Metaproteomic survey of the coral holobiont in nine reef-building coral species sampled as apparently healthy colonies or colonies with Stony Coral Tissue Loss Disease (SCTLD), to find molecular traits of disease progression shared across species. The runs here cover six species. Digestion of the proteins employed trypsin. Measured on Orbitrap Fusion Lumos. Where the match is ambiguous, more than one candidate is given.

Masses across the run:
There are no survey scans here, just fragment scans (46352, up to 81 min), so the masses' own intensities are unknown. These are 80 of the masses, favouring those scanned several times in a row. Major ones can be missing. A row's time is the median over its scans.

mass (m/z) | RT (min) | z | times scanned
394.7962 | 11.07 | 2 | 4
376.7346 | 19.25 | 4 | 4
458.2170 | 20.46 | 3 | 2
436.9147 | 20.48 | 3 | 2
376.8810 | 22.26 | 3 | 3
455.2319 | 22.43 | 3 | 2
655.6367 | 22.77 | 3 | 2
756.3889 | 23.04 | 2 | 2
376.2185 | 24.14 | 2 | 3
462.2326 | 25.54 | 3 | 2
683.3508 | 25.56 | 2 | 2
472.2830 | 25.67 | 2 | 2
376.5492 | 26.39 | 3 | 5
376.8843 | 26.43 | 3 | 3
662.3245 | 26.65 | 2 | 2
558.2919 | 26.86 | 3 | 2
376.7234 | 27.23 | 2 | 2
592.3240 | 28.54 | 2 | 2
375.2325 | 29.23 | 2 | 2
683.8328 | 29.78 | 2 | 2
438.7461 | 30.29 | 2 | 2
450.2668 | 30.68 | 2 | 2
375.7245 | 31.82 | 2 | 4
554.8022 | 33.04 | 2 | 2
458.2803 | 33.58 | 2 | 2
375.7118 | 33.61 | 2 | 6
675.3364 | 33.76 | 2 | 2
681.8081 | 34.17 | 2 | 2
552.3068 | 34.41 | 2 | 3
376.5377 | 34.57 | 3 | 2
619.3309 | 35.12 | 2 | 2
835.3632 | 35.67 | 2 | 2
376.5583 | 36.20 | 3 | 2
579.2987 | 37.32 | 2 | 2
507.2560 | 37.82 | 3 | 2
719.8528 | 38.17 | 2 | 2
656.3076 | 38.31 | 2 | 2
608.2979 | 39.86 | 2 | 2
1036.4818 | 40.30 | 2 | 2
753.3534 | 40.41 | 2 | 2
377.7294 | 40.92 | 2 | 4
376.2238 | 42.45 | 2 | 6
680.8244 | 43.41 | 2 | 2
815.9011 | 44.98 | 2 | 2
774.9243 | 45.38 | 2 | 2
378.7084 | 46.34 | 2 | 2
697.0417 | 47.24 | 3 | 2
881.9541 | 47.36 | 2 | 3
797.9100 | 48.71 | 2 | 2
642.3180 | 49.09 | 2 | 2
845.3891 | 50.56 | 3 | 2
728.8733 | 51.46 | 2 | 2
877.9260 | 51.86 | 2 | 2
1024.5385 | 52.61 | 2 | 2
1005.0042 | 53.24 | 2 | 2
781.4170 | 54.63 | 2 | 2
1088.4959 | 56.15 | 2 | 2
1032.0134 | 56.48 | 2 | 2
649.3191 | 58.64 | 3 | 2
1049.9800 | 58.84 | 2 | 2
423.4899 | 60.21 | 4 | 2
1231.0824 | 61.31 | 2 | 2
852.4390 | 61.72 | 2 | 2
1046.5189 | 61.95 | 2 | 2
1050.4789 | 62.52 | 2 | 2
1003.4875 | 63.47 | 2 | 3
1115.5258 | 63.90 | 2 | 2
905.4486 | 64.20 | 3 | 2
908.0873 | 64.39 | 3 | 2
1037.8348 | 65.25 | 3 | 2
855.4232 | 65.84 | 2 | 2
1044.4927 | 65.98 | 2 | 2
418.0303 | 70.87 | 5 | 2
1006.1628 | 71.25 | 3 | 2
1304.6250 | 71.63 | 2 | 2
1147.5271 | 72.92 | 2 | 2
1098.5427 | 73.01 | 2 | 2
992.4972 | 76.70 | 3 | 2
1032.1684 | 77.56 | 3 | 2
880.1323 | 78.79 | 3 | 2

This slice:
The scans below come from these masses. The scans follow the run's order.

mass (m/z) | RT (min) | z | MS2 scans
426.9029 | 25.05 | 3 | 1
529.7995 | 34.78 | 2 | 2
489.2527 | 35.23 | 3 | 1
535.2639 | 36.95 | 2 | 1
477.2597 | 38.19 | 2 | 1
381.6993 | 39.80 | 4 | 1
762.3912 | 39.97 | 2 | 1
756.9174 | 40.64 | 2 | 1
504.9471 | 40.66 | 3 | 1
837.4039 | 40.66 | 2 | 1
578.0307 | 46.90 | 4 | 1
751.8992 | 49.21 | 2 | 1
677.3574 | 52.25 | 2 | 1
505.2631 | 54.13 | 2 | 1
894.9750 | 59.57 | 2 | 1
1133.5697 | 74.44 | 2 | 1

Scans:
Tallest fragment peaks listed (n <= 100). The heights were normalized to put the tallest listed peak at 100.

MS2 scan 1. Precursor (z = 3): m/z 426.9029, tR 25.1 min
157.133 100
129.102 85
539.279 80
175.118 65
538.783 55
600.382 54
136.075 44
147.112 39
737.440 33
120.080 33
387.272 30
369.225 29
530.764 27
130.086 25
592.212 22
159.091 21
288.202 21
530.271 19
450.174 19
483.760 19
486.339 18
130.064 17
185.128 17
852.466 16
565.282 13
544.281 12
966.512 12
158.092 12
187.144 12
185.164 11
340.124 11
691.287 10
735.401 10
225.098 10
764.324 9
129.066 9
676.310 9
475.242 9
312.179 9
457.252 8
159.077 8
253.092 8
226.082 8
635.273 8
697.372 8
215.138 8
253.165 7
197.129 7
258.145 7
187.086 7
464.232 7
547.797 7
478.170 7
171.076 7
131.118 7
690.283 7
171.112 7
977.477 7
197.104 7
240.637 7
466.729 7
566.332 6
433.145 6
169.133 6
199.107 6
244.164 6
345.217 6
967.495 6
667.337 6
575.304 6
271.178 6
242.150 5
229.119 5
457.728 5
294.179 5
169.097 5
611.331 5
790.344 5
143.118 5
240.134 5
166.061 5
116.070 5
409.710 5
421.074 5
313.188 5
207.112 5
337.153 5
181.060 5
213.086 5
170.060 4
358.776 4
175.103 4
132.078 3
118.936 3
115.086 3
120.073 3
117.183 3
Possible identities:
1) ALQNNHDVVLR 0.99
Assignments:
a2 157.133
y1-NH3 158.092
y1 175.118
b2 185.128
y2-NH3 271.178
y2 288.202
b3 313.188
y3 387.272
y8-NH3^2 475.242
y8^2 483.760
y4 486.339
y9-H2O^2 538.783
y9-NH3^2 539.279
b10-NH3^2 544.281
y9^2 547.797
y7 852.466
y8 966.512

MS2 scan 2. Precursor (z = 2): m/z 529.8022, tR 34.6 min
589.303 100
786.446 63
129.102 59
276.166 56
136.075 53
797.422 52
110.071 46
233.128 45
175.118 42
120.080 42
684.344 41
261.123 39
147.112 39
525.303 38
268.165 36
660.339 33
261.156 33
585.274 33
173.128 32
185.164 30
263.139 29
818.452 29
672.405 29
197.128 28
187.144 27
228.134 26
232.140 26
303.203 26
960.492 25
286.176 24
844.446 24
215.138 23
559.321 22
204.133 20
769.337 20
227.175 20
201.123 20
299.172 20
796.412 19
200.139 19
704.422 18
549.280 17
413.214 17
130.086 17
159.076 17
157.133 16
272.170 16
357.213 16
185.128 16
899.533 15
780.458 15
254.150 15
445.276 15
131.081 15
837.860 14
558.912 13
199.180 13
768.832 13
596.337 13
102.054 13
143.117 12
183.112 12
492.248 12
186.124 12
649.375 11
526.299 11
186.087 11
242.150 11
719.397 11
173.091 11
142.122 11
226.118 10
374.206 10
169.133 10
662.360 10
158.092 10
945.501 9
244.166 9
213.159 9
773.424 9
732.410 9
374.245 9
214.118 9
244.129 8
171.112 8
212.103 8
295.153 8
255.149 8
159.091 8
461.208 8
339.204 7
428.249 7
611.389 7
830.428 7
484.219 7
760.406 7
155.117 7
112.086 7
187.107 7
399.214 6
Possible identities:
1) ITALAPPTM(ox)K 0.98
Assignments:
y1-H2O 129.102
y1-NH3 130.086
y1 147.112
a2 187.144
b2-H2O 197.128
b2 215.138
b3-H2O 268.165
b3 286.176
y5^2 295.153
y4-CH4SO 428.249
y4 492.248
y5-CH4SO 525.303
y5 589.303
y6-CH4SO 596.337
y6 660.339
y7 773.424
y8-CH4SO 780.458
y8 844.446
y9 945.501

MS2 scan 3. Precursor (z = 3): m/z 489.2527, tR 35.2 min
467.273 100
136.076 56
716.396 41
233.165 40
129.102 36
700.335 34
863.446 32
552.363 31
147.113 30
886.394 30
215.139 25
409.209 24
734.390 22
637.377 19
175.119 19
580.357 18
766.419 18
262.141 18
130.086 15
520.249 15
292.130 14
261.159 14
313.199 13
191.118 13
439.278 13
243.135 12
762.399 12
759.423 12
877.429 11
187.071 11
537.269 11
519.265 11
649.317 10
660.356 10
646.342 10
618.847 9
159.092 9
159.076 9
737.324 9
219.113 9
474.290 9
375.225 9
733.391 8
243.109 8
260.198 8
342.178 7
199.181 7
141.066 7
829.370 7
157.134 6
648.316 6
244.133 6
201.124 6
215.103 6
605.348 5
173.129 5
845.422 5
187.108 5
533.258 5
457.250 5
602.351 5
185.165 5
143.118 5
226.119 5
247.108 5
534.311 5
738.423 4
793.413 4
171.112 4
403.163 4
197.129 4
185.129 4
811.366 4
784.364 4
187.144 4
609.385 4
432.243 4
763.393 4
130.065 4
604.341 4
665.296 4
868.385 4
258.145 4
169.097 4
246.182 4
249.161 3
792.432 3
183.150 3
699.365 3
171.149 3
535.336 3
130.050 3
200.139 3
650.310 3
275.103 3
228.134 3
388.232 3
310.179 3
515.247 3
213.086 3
Possible identities:
1) RVGPGLGEYQFDK 0.99
Assignments:
y1-H2O 129.102
y1-NH3 130.086
Y immonium 136.076
y1 147.113
int(GLG) 228.134
y2-H2O 244.133
y2 262.141
b3 313.199
y3 409.209
a5 439.278
b5 467.273
y4 537.269
a6 552.363
b6 580.357
a7 609.385
b7 637.377
y5 700.335
a8 738.423
b8 766.419
y6-H2O 811.366
y6 829.370
y7-H2O 868.385
y7 886.394

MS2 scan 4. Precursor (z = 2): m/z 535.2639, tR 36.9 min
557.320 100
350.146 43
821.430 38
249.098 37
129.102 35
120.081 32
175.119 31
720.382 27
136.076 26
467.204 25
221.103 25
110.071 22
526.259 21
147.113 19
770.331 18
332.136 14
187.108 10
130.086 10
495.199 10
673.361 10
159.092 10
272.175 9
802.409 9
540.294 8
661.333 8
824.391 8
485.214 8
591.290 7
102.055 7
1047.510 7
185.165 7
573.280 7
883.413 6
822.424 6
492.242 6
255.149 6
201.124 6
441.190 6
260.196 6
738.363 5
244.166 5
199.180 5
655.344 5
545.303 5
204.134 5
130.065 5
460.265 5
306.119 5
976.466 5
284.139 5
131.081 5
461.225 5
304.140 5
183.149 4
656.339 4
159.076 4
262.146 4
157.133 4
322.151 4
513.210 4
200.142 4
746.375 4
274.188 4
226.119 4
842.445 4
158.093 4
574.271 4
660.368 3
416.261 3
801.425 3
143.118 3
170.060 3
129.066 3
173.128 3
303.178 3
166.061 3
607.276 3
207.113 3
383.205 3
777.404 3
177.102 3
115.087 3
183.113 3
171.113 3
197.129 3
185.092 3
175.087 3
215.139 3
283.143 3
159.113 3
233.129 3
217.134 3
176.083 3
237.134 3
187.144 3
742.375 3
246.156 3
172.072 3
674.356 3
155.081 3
Possible identities:
1) (pyro)-QHTYPWVR 0.99
Assignments:
H immonium 110.071
Y immonium 136.076
y1-NH3 158.093
W immonium 159.092
y1 175.119
a2 221.103
b2 249.098
y2 274.188
int(PW) 284.139
a3 322.151
b3-H2O 332.136
b3 350.146
int(PWV) 383.205
y3 460.265
a4 485.214
b4-H2O 495.199
b4 513.210
parent-H2O^2 526.259
y4-NH3 540.294
y4 557.320
y5 720.382
y6 821.430

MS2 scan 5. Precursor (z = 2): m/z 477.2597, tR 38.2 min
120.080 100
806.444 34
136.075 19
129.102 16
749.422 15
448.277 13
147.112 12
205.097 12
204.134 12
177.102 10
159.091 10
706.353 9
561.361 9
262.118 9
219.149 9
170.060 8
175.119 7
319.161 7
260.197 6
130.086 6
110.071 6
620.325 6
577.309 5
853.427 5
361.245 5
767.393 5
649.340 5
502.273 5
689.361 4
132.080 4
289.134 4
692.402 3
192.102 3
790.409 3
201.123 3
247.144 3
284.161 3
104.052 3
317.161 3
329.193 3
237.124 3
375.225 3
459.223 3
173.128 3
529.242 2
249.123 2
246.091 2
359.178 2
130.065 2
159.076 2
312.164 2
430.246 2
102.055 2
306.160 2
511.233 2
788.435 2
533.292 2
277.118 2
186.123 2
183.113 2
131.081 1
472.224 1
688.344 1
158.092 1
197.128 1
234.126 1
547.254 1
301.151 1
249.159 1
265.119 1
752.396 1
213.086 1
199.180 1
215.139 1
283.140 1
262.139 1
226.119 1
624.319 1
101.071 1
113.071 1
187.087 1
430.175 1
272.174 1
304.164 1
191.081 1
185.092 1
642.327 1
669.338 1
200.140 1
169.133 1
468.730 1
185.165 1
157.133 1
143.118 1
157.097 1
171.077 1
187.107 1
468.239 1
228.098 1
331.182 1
Possible identities:
1) FGGMISTLK 0.99
Assignments:
M immonium 104.052
F immonium 120.080
y1-H2O 129.102
y1-NH3 130.086
y1 147.112
int(IS-CO) 173.128
a2 177.102
int(IS-H2O) 183.113
b2-H2O 187.087
int(TL-H2O) 197.128
int(IS) 201.123
b2 205.097
int(TL) 215.139
a3 234.126
int(GGM) 246.091
y2 260.197
b3 262.118
y3 361.245
y4 448.277
y5 561.361
y6 692.402
y7 749.422
y8-H2O 788.435
y8 806.444

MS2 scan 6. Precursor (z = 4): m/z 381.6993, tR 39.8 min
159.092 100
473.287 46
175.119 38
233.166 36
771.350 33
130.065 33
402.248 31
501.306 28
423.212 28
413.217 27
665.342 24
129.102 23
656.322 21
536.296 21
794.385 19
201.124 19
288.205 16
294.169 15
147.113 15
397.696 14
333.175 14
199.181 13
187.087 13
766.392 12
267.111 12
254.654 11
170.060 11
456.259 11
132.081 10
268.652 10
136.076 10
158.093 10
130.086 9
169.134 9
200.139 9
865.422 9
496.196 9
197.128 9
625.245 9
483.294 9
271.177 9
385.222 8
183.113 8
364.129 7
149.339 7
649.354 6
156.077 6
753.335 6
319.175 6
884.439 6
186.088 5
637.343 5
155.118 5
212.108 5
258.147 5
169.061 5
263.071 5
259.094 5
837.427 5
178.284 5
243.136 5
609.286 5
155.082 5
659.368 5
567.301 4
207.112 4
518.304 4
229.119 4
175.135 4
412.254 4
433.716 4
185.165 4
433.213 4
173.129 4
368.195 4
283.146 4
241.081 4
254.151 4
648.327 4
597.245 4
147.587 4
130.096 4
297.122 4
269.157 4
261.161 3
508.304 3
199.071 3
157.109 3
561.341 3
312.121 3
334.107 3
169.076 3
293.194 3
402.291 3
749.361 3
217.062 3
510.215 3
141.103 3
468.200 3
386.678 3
Possible identities:
1) RHELEEAWANLR 0.99
Assignments:
b2^2 147.587
y1-H2O 157.109
y1-NH3 158.093
W immonium 159.092
y1 175.119
int(AN) 186.088
b3^2 212.108
int(EE-H2O) 241.081
int(EL) 243.136
int(EE) 259.094
int(HE) 267.111
b4^2 268.652
y2-NH3 271.177
y2 288.205
b2 294.169
b5^2 333.175
y3-NH3 385.222
b6^2 397.696
y3 402.248
b3 423.212
b7^2 433.213
b7^2 isotope 433.716
y4-NH3 456.259
y4 473.287
a4 508.304
b4 536.296
a5 637.343
y5 659.368
b5 665.342
a6 766.392
b6 794.385
a7 837.427
b7 865.422

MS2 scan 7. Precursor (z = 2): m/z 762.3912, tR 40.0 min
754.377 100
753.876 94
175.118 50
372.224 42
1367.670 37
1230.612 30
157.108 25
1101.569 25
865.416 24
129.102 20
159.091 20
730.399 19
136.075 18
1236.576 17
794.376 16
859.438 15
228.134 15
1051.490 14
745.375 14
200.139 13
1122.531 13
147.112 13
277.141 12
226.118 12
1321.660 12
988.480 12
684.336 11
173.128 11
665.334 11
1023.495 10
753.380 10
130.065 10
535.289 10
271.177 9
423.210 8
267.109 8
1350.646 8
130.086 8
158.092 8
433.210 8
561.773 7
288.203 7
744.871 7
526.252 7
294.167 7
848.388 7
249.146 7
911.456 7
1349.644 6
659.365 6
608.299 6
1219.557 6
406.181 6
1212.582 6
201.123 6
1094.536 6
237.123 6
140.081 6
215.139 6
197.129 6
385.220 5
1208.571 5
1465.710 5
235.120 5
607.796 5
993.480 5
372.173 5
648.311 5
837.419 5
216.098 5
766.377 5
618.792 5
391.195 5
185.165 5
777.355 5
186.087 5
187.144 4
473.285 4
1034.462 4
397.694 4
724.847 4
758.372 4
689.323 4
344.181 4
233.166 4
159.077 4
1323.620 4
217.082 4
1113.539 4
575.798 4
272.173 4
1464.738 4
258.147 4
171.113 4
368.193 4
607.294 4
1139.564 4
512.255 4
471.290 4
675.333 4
The same neutral mass as scan 6, in a different charge state and at about the same time. Recurring here: that scan's b6, b6^2, b7, b7^2, y1, y2, y4 and y5.
Possible identities:
1) RHELEEAWANLR 0.99
Assignments:
y1-H2O 157.108
y1-NH3 158.092
W immonium 159.091
y1 175.118
int(AN) 186.087
int(NL-CO) 200.139
int(NL) 228.134
int(HE) 267.109
y2-NH3 271.177
b2-NH3 277.141
y2 288.203
b2 294.167
y3-NH3 385.220
b6^2 397.694
b3-NH3 406.181
b3 423.210
b7^2 433.210
y4 473.285
b8^2 526.252
b9^2 561.773
y10-NH3^2 607.294
y10-NH3^2 isotope 607.796
y10-NH3^2 2nd isotope 608.299
b10^2 618.792
b5-NH3 648.311
y5 659.365
b5 665.334
b11^2 675.333
y11^2 684.336
y6 730.399
parent-H2O^2 753.380
parent-NH3^2 753.876
parent-NH3^2 isotope 754.377
b6-NH3 777.355
b6 794.376
a7 837.419
b7-NH3 848.388
y7 859.438
b7 865.416
y8 988.480
a8 1023.495
b8-NH3 1034.462
b8 1051.490
a9 1094.536
y9 1101.569
b9 1122.531
y10-H2O 1212.582
b10-NH3 1219.557
y10 1230.612
b10 1236.576
a11 1321.660
b11 1349.644
y11-NH3 1350.646
y11 1367.670

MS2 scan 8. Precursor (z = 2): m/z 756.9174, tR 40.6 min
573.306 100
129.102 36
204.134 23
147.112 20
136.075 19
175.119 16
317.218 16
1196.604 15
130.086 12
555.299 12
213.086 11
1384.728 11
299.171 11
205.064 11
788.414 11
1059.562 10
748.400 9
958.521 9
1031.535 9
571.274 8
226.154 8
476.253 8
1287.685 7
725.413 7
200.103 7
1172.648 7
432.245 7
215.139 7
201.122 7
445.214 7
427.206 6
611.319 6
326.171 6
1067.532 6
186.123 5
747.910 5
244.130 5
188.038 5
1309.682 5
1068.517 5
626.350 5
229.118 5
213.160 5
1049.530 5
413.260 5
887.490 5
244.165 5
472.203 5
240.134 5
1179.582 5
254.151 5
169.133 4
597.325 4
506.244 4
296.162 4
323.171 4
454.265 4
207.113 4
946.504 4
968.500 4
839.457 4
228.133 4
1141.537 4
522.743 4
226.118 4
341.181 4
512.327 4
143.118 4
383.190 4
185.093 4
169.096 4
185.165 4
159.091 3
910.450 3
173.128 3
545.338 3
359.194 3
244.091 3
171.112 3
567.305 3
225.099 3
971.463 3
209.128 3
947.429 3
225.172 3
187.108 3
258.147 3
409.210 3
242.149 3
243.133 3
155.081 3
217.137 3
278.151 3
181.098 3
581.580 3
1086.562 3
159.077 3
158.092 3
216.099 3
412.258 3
Possible identities:
1) KPDLTAVNELDLGK 0.99
Assignments:
y1-H2O 129.102
y1-NH3 130.086
y1 147.112
y2-H2O 186.123
y2-NH3 187.108
y2 204.134
b2-NH3 209.128
b2 226.154
y3 317.218
b3-H2O 323.171
int(PDL) 326.171
b3 341.181
y4 432.245
b4 454.265
int(NELD) 472.203
int(PDLTAV) 597.325
b6 626.350
b7 725.413
parent-H2O^2 747.910
parent-NH3^2 748.400
y7 788.414
b8 839.457
y8 887.490
y9 958.521
b9 968.500
y10 1059.562
y11 1172.648
b11-NH3 1179.582
b11 1196.604
y12 1287.685
b12 1309.682
y13 1384.728

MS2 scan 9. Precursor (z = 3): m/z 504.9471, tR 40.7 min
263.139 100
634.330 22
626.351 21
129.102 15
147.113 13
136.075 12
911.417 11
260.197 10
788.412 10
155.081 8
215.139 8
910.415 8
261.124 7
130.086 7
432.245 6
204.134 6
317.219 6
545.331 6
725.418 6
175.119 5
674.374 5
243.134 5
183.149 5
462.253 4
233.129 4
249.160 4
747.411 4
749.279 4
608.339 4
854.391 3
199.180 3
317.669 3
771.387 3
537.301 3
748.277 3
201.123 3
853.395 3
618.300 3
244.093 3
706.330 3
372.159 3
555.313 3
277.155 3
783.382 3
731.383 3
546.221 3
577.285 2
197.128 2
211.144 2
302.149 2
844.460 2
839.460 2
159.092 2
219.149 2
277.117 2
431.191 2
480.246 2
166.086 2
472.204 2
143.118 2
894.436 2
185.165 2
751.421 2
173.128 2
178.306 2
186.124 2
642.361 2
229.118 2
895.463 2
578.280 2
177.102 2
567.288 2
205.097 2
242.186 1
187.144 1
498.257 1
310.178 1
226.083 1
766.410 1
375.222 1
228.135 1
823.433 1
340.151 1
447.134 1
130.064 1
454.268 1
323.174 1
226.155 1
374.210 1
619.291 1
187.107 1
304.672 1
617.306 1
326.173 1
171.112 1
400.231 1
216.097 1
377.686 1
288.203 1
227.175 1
The same neutral mass as scan 8, in a different charge state and at about the same time. The peaks in common include scan 8's b6, b7, b8, y1, y2, y3, y4 and y7.
Possible identities:
1) KPDLTAVNELDLGK 0.99
Assignments:
y1-H2O 129.102
y1-NH3 130.086
y1 147.113
y2-H2O 186.124
y2-NH3 187.107
y2 204.134
b2 226.155
b6-H2O^2 304.672
y3 317.219
b3-H2O 323.174
int(PDL) 326.173
y4 432.245
b4 454.268
int(NELD) 472.204
int(PDLTA) 498.257
b5-H2O 537.301
y5 545.331
b5 555.313
b6-H2O 608.339
b6 626.351
y6 674.374
b7 725.418
y7-NH3 771.387
y7 788.412
b8 839.460

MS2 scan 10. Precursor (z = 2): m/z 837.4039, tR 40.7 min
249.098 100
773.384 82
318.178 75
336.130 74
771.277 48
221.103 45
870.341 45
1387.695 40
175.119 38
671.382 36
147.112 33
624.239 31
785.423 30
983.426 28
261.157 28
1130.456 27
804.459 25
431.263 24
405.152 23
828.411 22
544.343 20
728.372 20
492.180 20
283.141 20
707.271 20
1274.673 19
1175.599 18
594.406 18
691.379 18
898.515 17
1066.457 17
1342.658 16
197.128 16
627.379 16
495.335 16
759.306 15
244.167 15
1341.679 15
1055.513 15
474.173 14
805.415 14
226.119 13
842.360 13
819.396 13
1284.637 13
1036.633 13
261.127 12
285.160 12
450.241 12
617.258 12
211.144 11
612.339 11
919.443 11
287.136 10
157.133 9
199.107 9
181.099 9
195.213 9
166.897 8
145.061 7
Possible identities:
1) (pyro)-QHSSSNM(ox)VIM(ox)LIGNK 0.99
Assignments:
y1 147.112
a2 221.103
b2 249.098
int(IM(ox)) 261.127
y2 261.157
y3 318.178
b3 336.130
b4-H2O 405.152
y4 431.263
b5-H2O 492.180
y5 544.343
b6 624.239
y6-CH4SO 627.379
y6 691.379
b7-CH4SO 707.271
b7 771.277
y14-NH3^2 773.384
y7 804.459
parent-H2O^2 828.411
b8 870.341
b9 983.426
b10-CH4SO 1066.457
b10 1130.456
y12-CH4SO 1274.673

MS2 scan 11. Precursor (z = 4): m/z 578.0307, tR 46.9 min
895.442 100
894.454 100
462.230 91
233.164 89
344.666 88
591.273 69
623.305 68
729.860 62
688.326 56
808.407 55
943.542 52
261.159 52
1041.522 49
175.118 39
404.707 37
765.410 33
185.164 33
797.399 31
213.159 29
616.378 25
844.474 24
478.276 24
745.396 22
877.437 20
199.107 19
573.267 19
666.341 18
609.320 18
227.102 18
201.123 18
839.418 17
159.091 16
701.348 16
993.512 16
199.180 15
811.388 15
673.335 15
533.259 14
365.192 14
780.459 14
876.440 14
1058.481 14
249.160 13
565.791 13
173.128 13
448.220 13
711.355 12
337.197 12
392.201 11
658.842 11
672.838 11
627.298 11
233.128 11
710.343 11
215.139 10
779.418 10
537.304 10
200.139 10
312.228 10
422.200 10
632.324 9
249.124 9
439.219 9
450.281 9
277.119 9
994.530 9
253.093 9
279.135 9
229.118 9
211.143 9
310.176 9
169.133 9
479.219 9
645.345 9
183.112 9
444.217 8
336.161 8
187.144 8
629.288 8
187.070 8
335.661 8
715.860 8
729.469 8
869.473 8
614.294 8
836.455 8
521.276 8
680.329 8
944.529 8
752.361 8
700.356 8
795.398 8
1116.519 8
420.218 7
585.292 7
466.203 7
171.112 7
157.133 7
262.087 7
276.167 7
Possible identities:
1) GLGHLMGLDVHDVGGYPEGTER 0.99
Assignments:
b2 171.112
y1 175.118
a3 200.139
y6-H2O^2 335.661
a4 337.197
y6^2 344.666
b4 365.192
y4-H2O 444.217
a5 450.281
y4 462.230
b5 478.276
b11^2 565.791
y5-H2O 573.267
y5 591.273
b6 609.320
b12-H2O^2 614.294
b12^2 623.305
b7 666.341
b13^2 672.838
b13^2 isotope 673.335
y6 688.326
b14^2 701.348
b15^2 729.860
b8 779.418
b16^2 811.388
b9-H2O 876.440
b9 894.454
b10 993.512

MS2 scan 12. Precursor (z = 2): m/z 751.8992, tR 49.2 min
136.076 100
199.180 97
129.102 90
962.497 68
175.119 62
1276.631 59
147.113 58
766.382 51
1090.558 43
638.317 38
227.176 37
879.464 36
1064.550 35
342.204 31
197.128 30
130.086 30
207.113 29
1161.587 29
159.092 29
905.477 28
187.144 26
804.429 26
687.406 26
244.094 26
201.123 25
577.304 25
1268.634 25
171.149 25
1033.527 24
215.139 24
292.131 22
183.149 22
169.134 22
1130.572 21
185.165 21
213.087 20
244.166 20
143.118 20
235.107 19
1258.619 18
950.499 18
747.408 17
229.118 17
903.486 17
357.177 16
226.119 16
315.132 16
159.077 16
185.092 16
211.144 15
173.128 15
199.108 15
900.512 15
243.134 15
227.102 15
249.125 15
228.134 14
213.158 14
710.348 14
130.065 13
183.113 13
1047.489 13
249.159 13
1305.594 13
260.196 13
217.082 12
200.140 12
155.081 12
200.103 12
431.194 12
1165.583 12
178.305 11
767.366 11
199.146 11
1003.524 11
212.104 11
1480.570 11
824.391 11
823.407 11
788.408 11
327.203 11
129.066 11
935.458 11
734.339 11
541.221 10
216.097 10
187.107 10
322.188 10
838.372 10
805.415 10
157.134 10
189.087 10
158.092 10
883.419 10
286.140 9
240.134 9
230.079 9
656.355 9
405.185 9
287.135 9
Possible identities:
1) ILDAGAGTGGIGEMLK 0.99
Assignments:
y1-H2O 129.102
y1-NH3 130.086
y1 147.113
a2 199.180
int(AGA) 200.103
int(GTG) 216.097
b2 227.176
int(GGI) 228.134
int(DAG) 244.094
y2 260.196
int(GAGT) 287.135
int(DAGA) 315.132
b3 342.204
int(LDAG) 357.177
int(IGEM) 431.194
y5 577.304
y7 747.408
y8 804.429
y9 905.477
y10 962.497
y11 1033.527
y12 1090.558
y13 1161.587
y14-H2O 1258.619
y14 1276.631

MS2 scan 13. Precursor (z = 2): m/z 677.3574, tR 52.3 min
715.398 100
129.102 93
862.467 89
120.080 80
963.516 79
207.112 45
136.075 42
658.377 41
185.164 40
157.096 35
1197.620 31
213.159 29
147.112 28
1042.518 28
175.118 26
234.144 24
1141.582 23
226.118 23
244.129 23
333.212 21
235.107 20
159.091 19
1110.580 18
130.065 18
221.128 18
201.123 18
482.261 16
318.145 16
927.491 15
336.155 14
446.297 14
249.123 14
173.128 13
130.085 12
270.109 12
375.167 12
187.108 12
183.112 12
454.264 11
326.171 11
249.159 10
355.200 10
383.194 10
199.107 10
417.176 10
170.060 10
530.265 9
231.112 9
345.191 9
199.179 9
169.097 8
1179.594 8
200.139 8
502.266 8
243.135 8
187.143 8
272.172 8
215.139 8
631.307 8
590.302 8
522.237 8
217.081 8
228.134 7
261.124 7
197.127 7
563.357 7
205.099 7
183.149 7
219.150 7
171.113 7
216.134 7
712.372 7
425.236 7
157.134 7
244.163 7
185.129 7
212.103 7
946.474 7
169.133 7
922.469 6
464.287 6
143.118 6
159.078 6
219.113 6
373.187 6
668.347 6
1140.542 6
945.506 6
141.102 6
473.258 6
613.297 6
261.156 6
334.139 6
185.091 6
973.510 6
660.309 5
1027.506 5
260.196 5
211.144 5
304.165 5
Possible identities:
1) GVSFTFGPDIVSK 0.99
Assignments:
F immonium 120.080
a2 129.102
y1-NH3 130.085
y1 147.112
b2 157.096
int(VS-H2O) 169.097
int(IV-CO) 185.164
int(VS) 187.108
int(FG) 205.099
int(SF-CO) 207.112
int(IV) 213.159
a3 216.134
int(FT-CO) 221.128
b3-H2O 226.118
int(FT-H2O) 231.112
y2 234.144
int(SF) 235.107
b3 244.129
int(FT) 249.123
int(GPD) 270.109
int(SFT-H2O) 318.145
int(PDI) 326.171
y3 333.212
int(SFT) 336.155
b4-H2O 373.187
int(GPDI) 383.194
int(FGPD) 417.176
int(PDIV) 425.236
y4 446.297
y9-H2O^2 473.258
y9^2 482.261
y11-H2O^2 590.302
y6 658.377
parent-H2O^2 668.347
y7 715.398
y8 862.467
y9-H2O 945.506
y9 963.516
y10 1110.580
y11-H2O 1179.594
y11 1197.620

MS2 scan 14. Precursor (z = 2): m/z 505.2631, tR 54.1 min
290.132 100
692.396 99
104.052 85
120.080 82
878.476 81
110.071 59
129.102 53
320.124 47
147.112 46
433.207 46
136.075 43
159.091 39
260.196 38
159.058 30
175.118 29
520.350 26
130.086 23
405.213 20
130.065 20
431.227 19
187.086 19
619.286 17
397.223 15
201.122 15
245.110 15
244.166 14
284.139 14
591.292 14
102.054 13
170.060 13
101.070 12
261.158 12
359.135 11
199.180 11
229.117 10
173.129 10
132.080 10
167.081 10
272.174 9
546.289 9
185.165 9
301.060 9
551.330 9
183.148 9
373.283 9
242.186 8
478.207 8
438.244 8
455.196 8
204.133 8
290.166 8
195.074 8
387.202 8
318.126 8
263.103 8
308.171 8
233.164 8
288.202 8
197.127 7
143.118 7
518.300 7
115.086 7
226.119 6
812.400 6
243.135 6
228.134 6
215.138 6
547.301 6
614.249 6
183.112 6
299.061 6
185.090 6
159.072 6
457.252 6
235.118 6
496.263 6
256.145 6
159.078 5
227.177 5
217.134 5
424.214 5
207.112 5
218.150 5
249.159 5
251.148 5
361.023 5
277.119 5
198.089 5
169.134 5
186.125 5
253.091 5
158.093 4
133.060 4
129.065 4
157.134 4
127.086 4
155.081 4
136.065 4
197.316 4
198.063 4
Possible identities:
1) MWGDFIIK 0.98
Assignments:
M immonium 104.052
F immonium 120.080
y1-H2O 129.102
y1-NH3 130.086
y1 147.112
W immonium 159.091
int(II-CO) 199.180
int(II) 227.177
int(FI-CO) 233.164
y2-H2O 242.186
y2 260.196
int(FI) 261.158
int(DF) 263.103
a2 290.132
b2 318.126
int(GDF) 320.124
int(WGD) 359.135
y3 373.283
y7-NH3^2 431.227
int(GDFI) 433.207
y4 520.350
y6 692.396
y7 878.476

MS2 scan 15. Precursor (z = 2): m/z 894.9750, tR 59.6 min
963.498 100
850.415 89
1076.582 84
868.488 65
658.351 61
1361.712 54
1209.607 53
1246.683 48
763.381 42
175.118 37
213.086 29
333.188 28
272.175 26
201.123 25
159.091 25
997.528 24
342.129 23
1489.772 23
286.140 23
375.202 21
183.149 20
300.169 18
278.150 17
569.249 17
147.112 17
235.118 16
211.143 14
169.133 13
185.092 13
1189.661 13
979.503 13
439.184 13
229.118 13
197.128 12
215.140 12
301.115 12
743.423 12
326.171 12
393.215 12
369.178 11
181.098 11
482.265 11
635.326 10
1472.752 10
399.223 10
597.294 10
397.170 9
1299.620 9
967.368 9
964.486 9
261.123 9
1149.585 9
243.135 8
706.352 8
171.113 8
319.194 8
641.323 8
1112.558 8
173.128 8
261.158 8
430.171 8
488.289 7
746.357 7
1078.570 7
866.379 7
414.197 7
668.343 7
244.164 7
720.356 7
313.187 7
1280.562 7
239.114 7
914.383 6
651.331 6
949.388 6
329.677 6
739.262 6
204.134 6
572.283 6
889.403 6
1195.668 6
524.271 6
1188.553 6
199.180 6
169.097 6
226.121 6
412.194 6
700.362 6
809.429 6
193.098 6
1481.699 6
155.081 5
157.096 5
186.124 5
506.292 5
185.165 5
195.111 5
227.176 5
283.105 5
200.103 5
Possible identities:
1) LWQDGLLLSGAQNFAR 0.99
Assignments:
W immonium 159.091
y1 175.118
a2 272.175
int(DGL) 286.140
b2 300.169
int(QDG) 301.115
int(DGLL) 399.223
int(QDGL) 414.197
int(WQD) 430.171
y5 635.326
y7-NH3 746.357
y7 763.381
y8 850.415
y9 963.498
y10 1076.582
y11 1189.661
y12 1246.683
y13 1361.712
y14-NH3 1472.752
y14 1489.772

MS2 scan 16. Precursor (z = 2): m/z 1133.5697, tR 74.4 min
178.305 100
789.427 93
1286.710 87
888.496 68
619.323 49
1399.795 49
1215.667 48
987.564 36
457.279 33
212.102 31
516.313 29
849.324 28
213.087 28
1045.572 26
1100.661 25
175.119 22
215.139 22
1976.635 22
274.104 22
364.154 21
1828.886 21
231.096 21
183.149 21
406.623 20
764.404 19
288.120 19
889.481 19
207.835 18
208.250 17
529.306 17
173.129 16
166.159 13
Possible identities:
1) SGETEDTFIADLVVGLCAGQIK 0.90
Assignments:
int(ET-H2O) 213.087
int(ET) 231.096
b3 274.104
int(GET) 288.120
y5 516.313
y6 619.323
y8 789.427
b8-H2O 849.324
y9 888.496
y10 987.564
y12 1215.667
y13 1286.710
y14 1399.795

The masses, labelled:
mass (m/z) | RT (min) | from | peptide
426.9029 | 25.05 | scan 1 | ALQNNHDVVLR
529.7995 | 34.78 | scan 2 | ITALAPPTM(ox)K
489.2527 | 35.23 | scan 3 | RVGPGLGEYQFDK
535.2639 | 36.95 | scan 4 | (pyro)-QHTYPWVR
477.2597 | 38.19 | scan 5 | FGGMISTLK
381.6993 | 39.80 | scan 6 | RHELEEAWANLR
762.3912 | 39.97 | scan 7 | RHELEEAWANLR
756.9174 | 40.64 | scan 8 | KPDLTAVNELDLGK
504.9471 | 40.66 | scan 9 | KPDLTAVNELDLGK
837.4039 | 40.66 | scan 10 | (pyro)-QHSSSNM(ox)VIM(ox)LIGNK
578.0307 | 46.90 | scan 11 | GLGHLMGLDVHDVGGYPEGTER
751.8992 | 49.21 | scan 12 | ILDAGAGTGGIGEMLK
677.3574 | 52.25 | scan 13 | GVSFTFGPDIVSK
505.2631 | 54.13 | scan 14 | MWGDFIIK
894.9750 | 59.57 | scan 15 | LWQDGLLLSGAQNFAR
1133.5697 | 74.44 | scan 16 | SGETEDTFIADLVVGLCAGQIK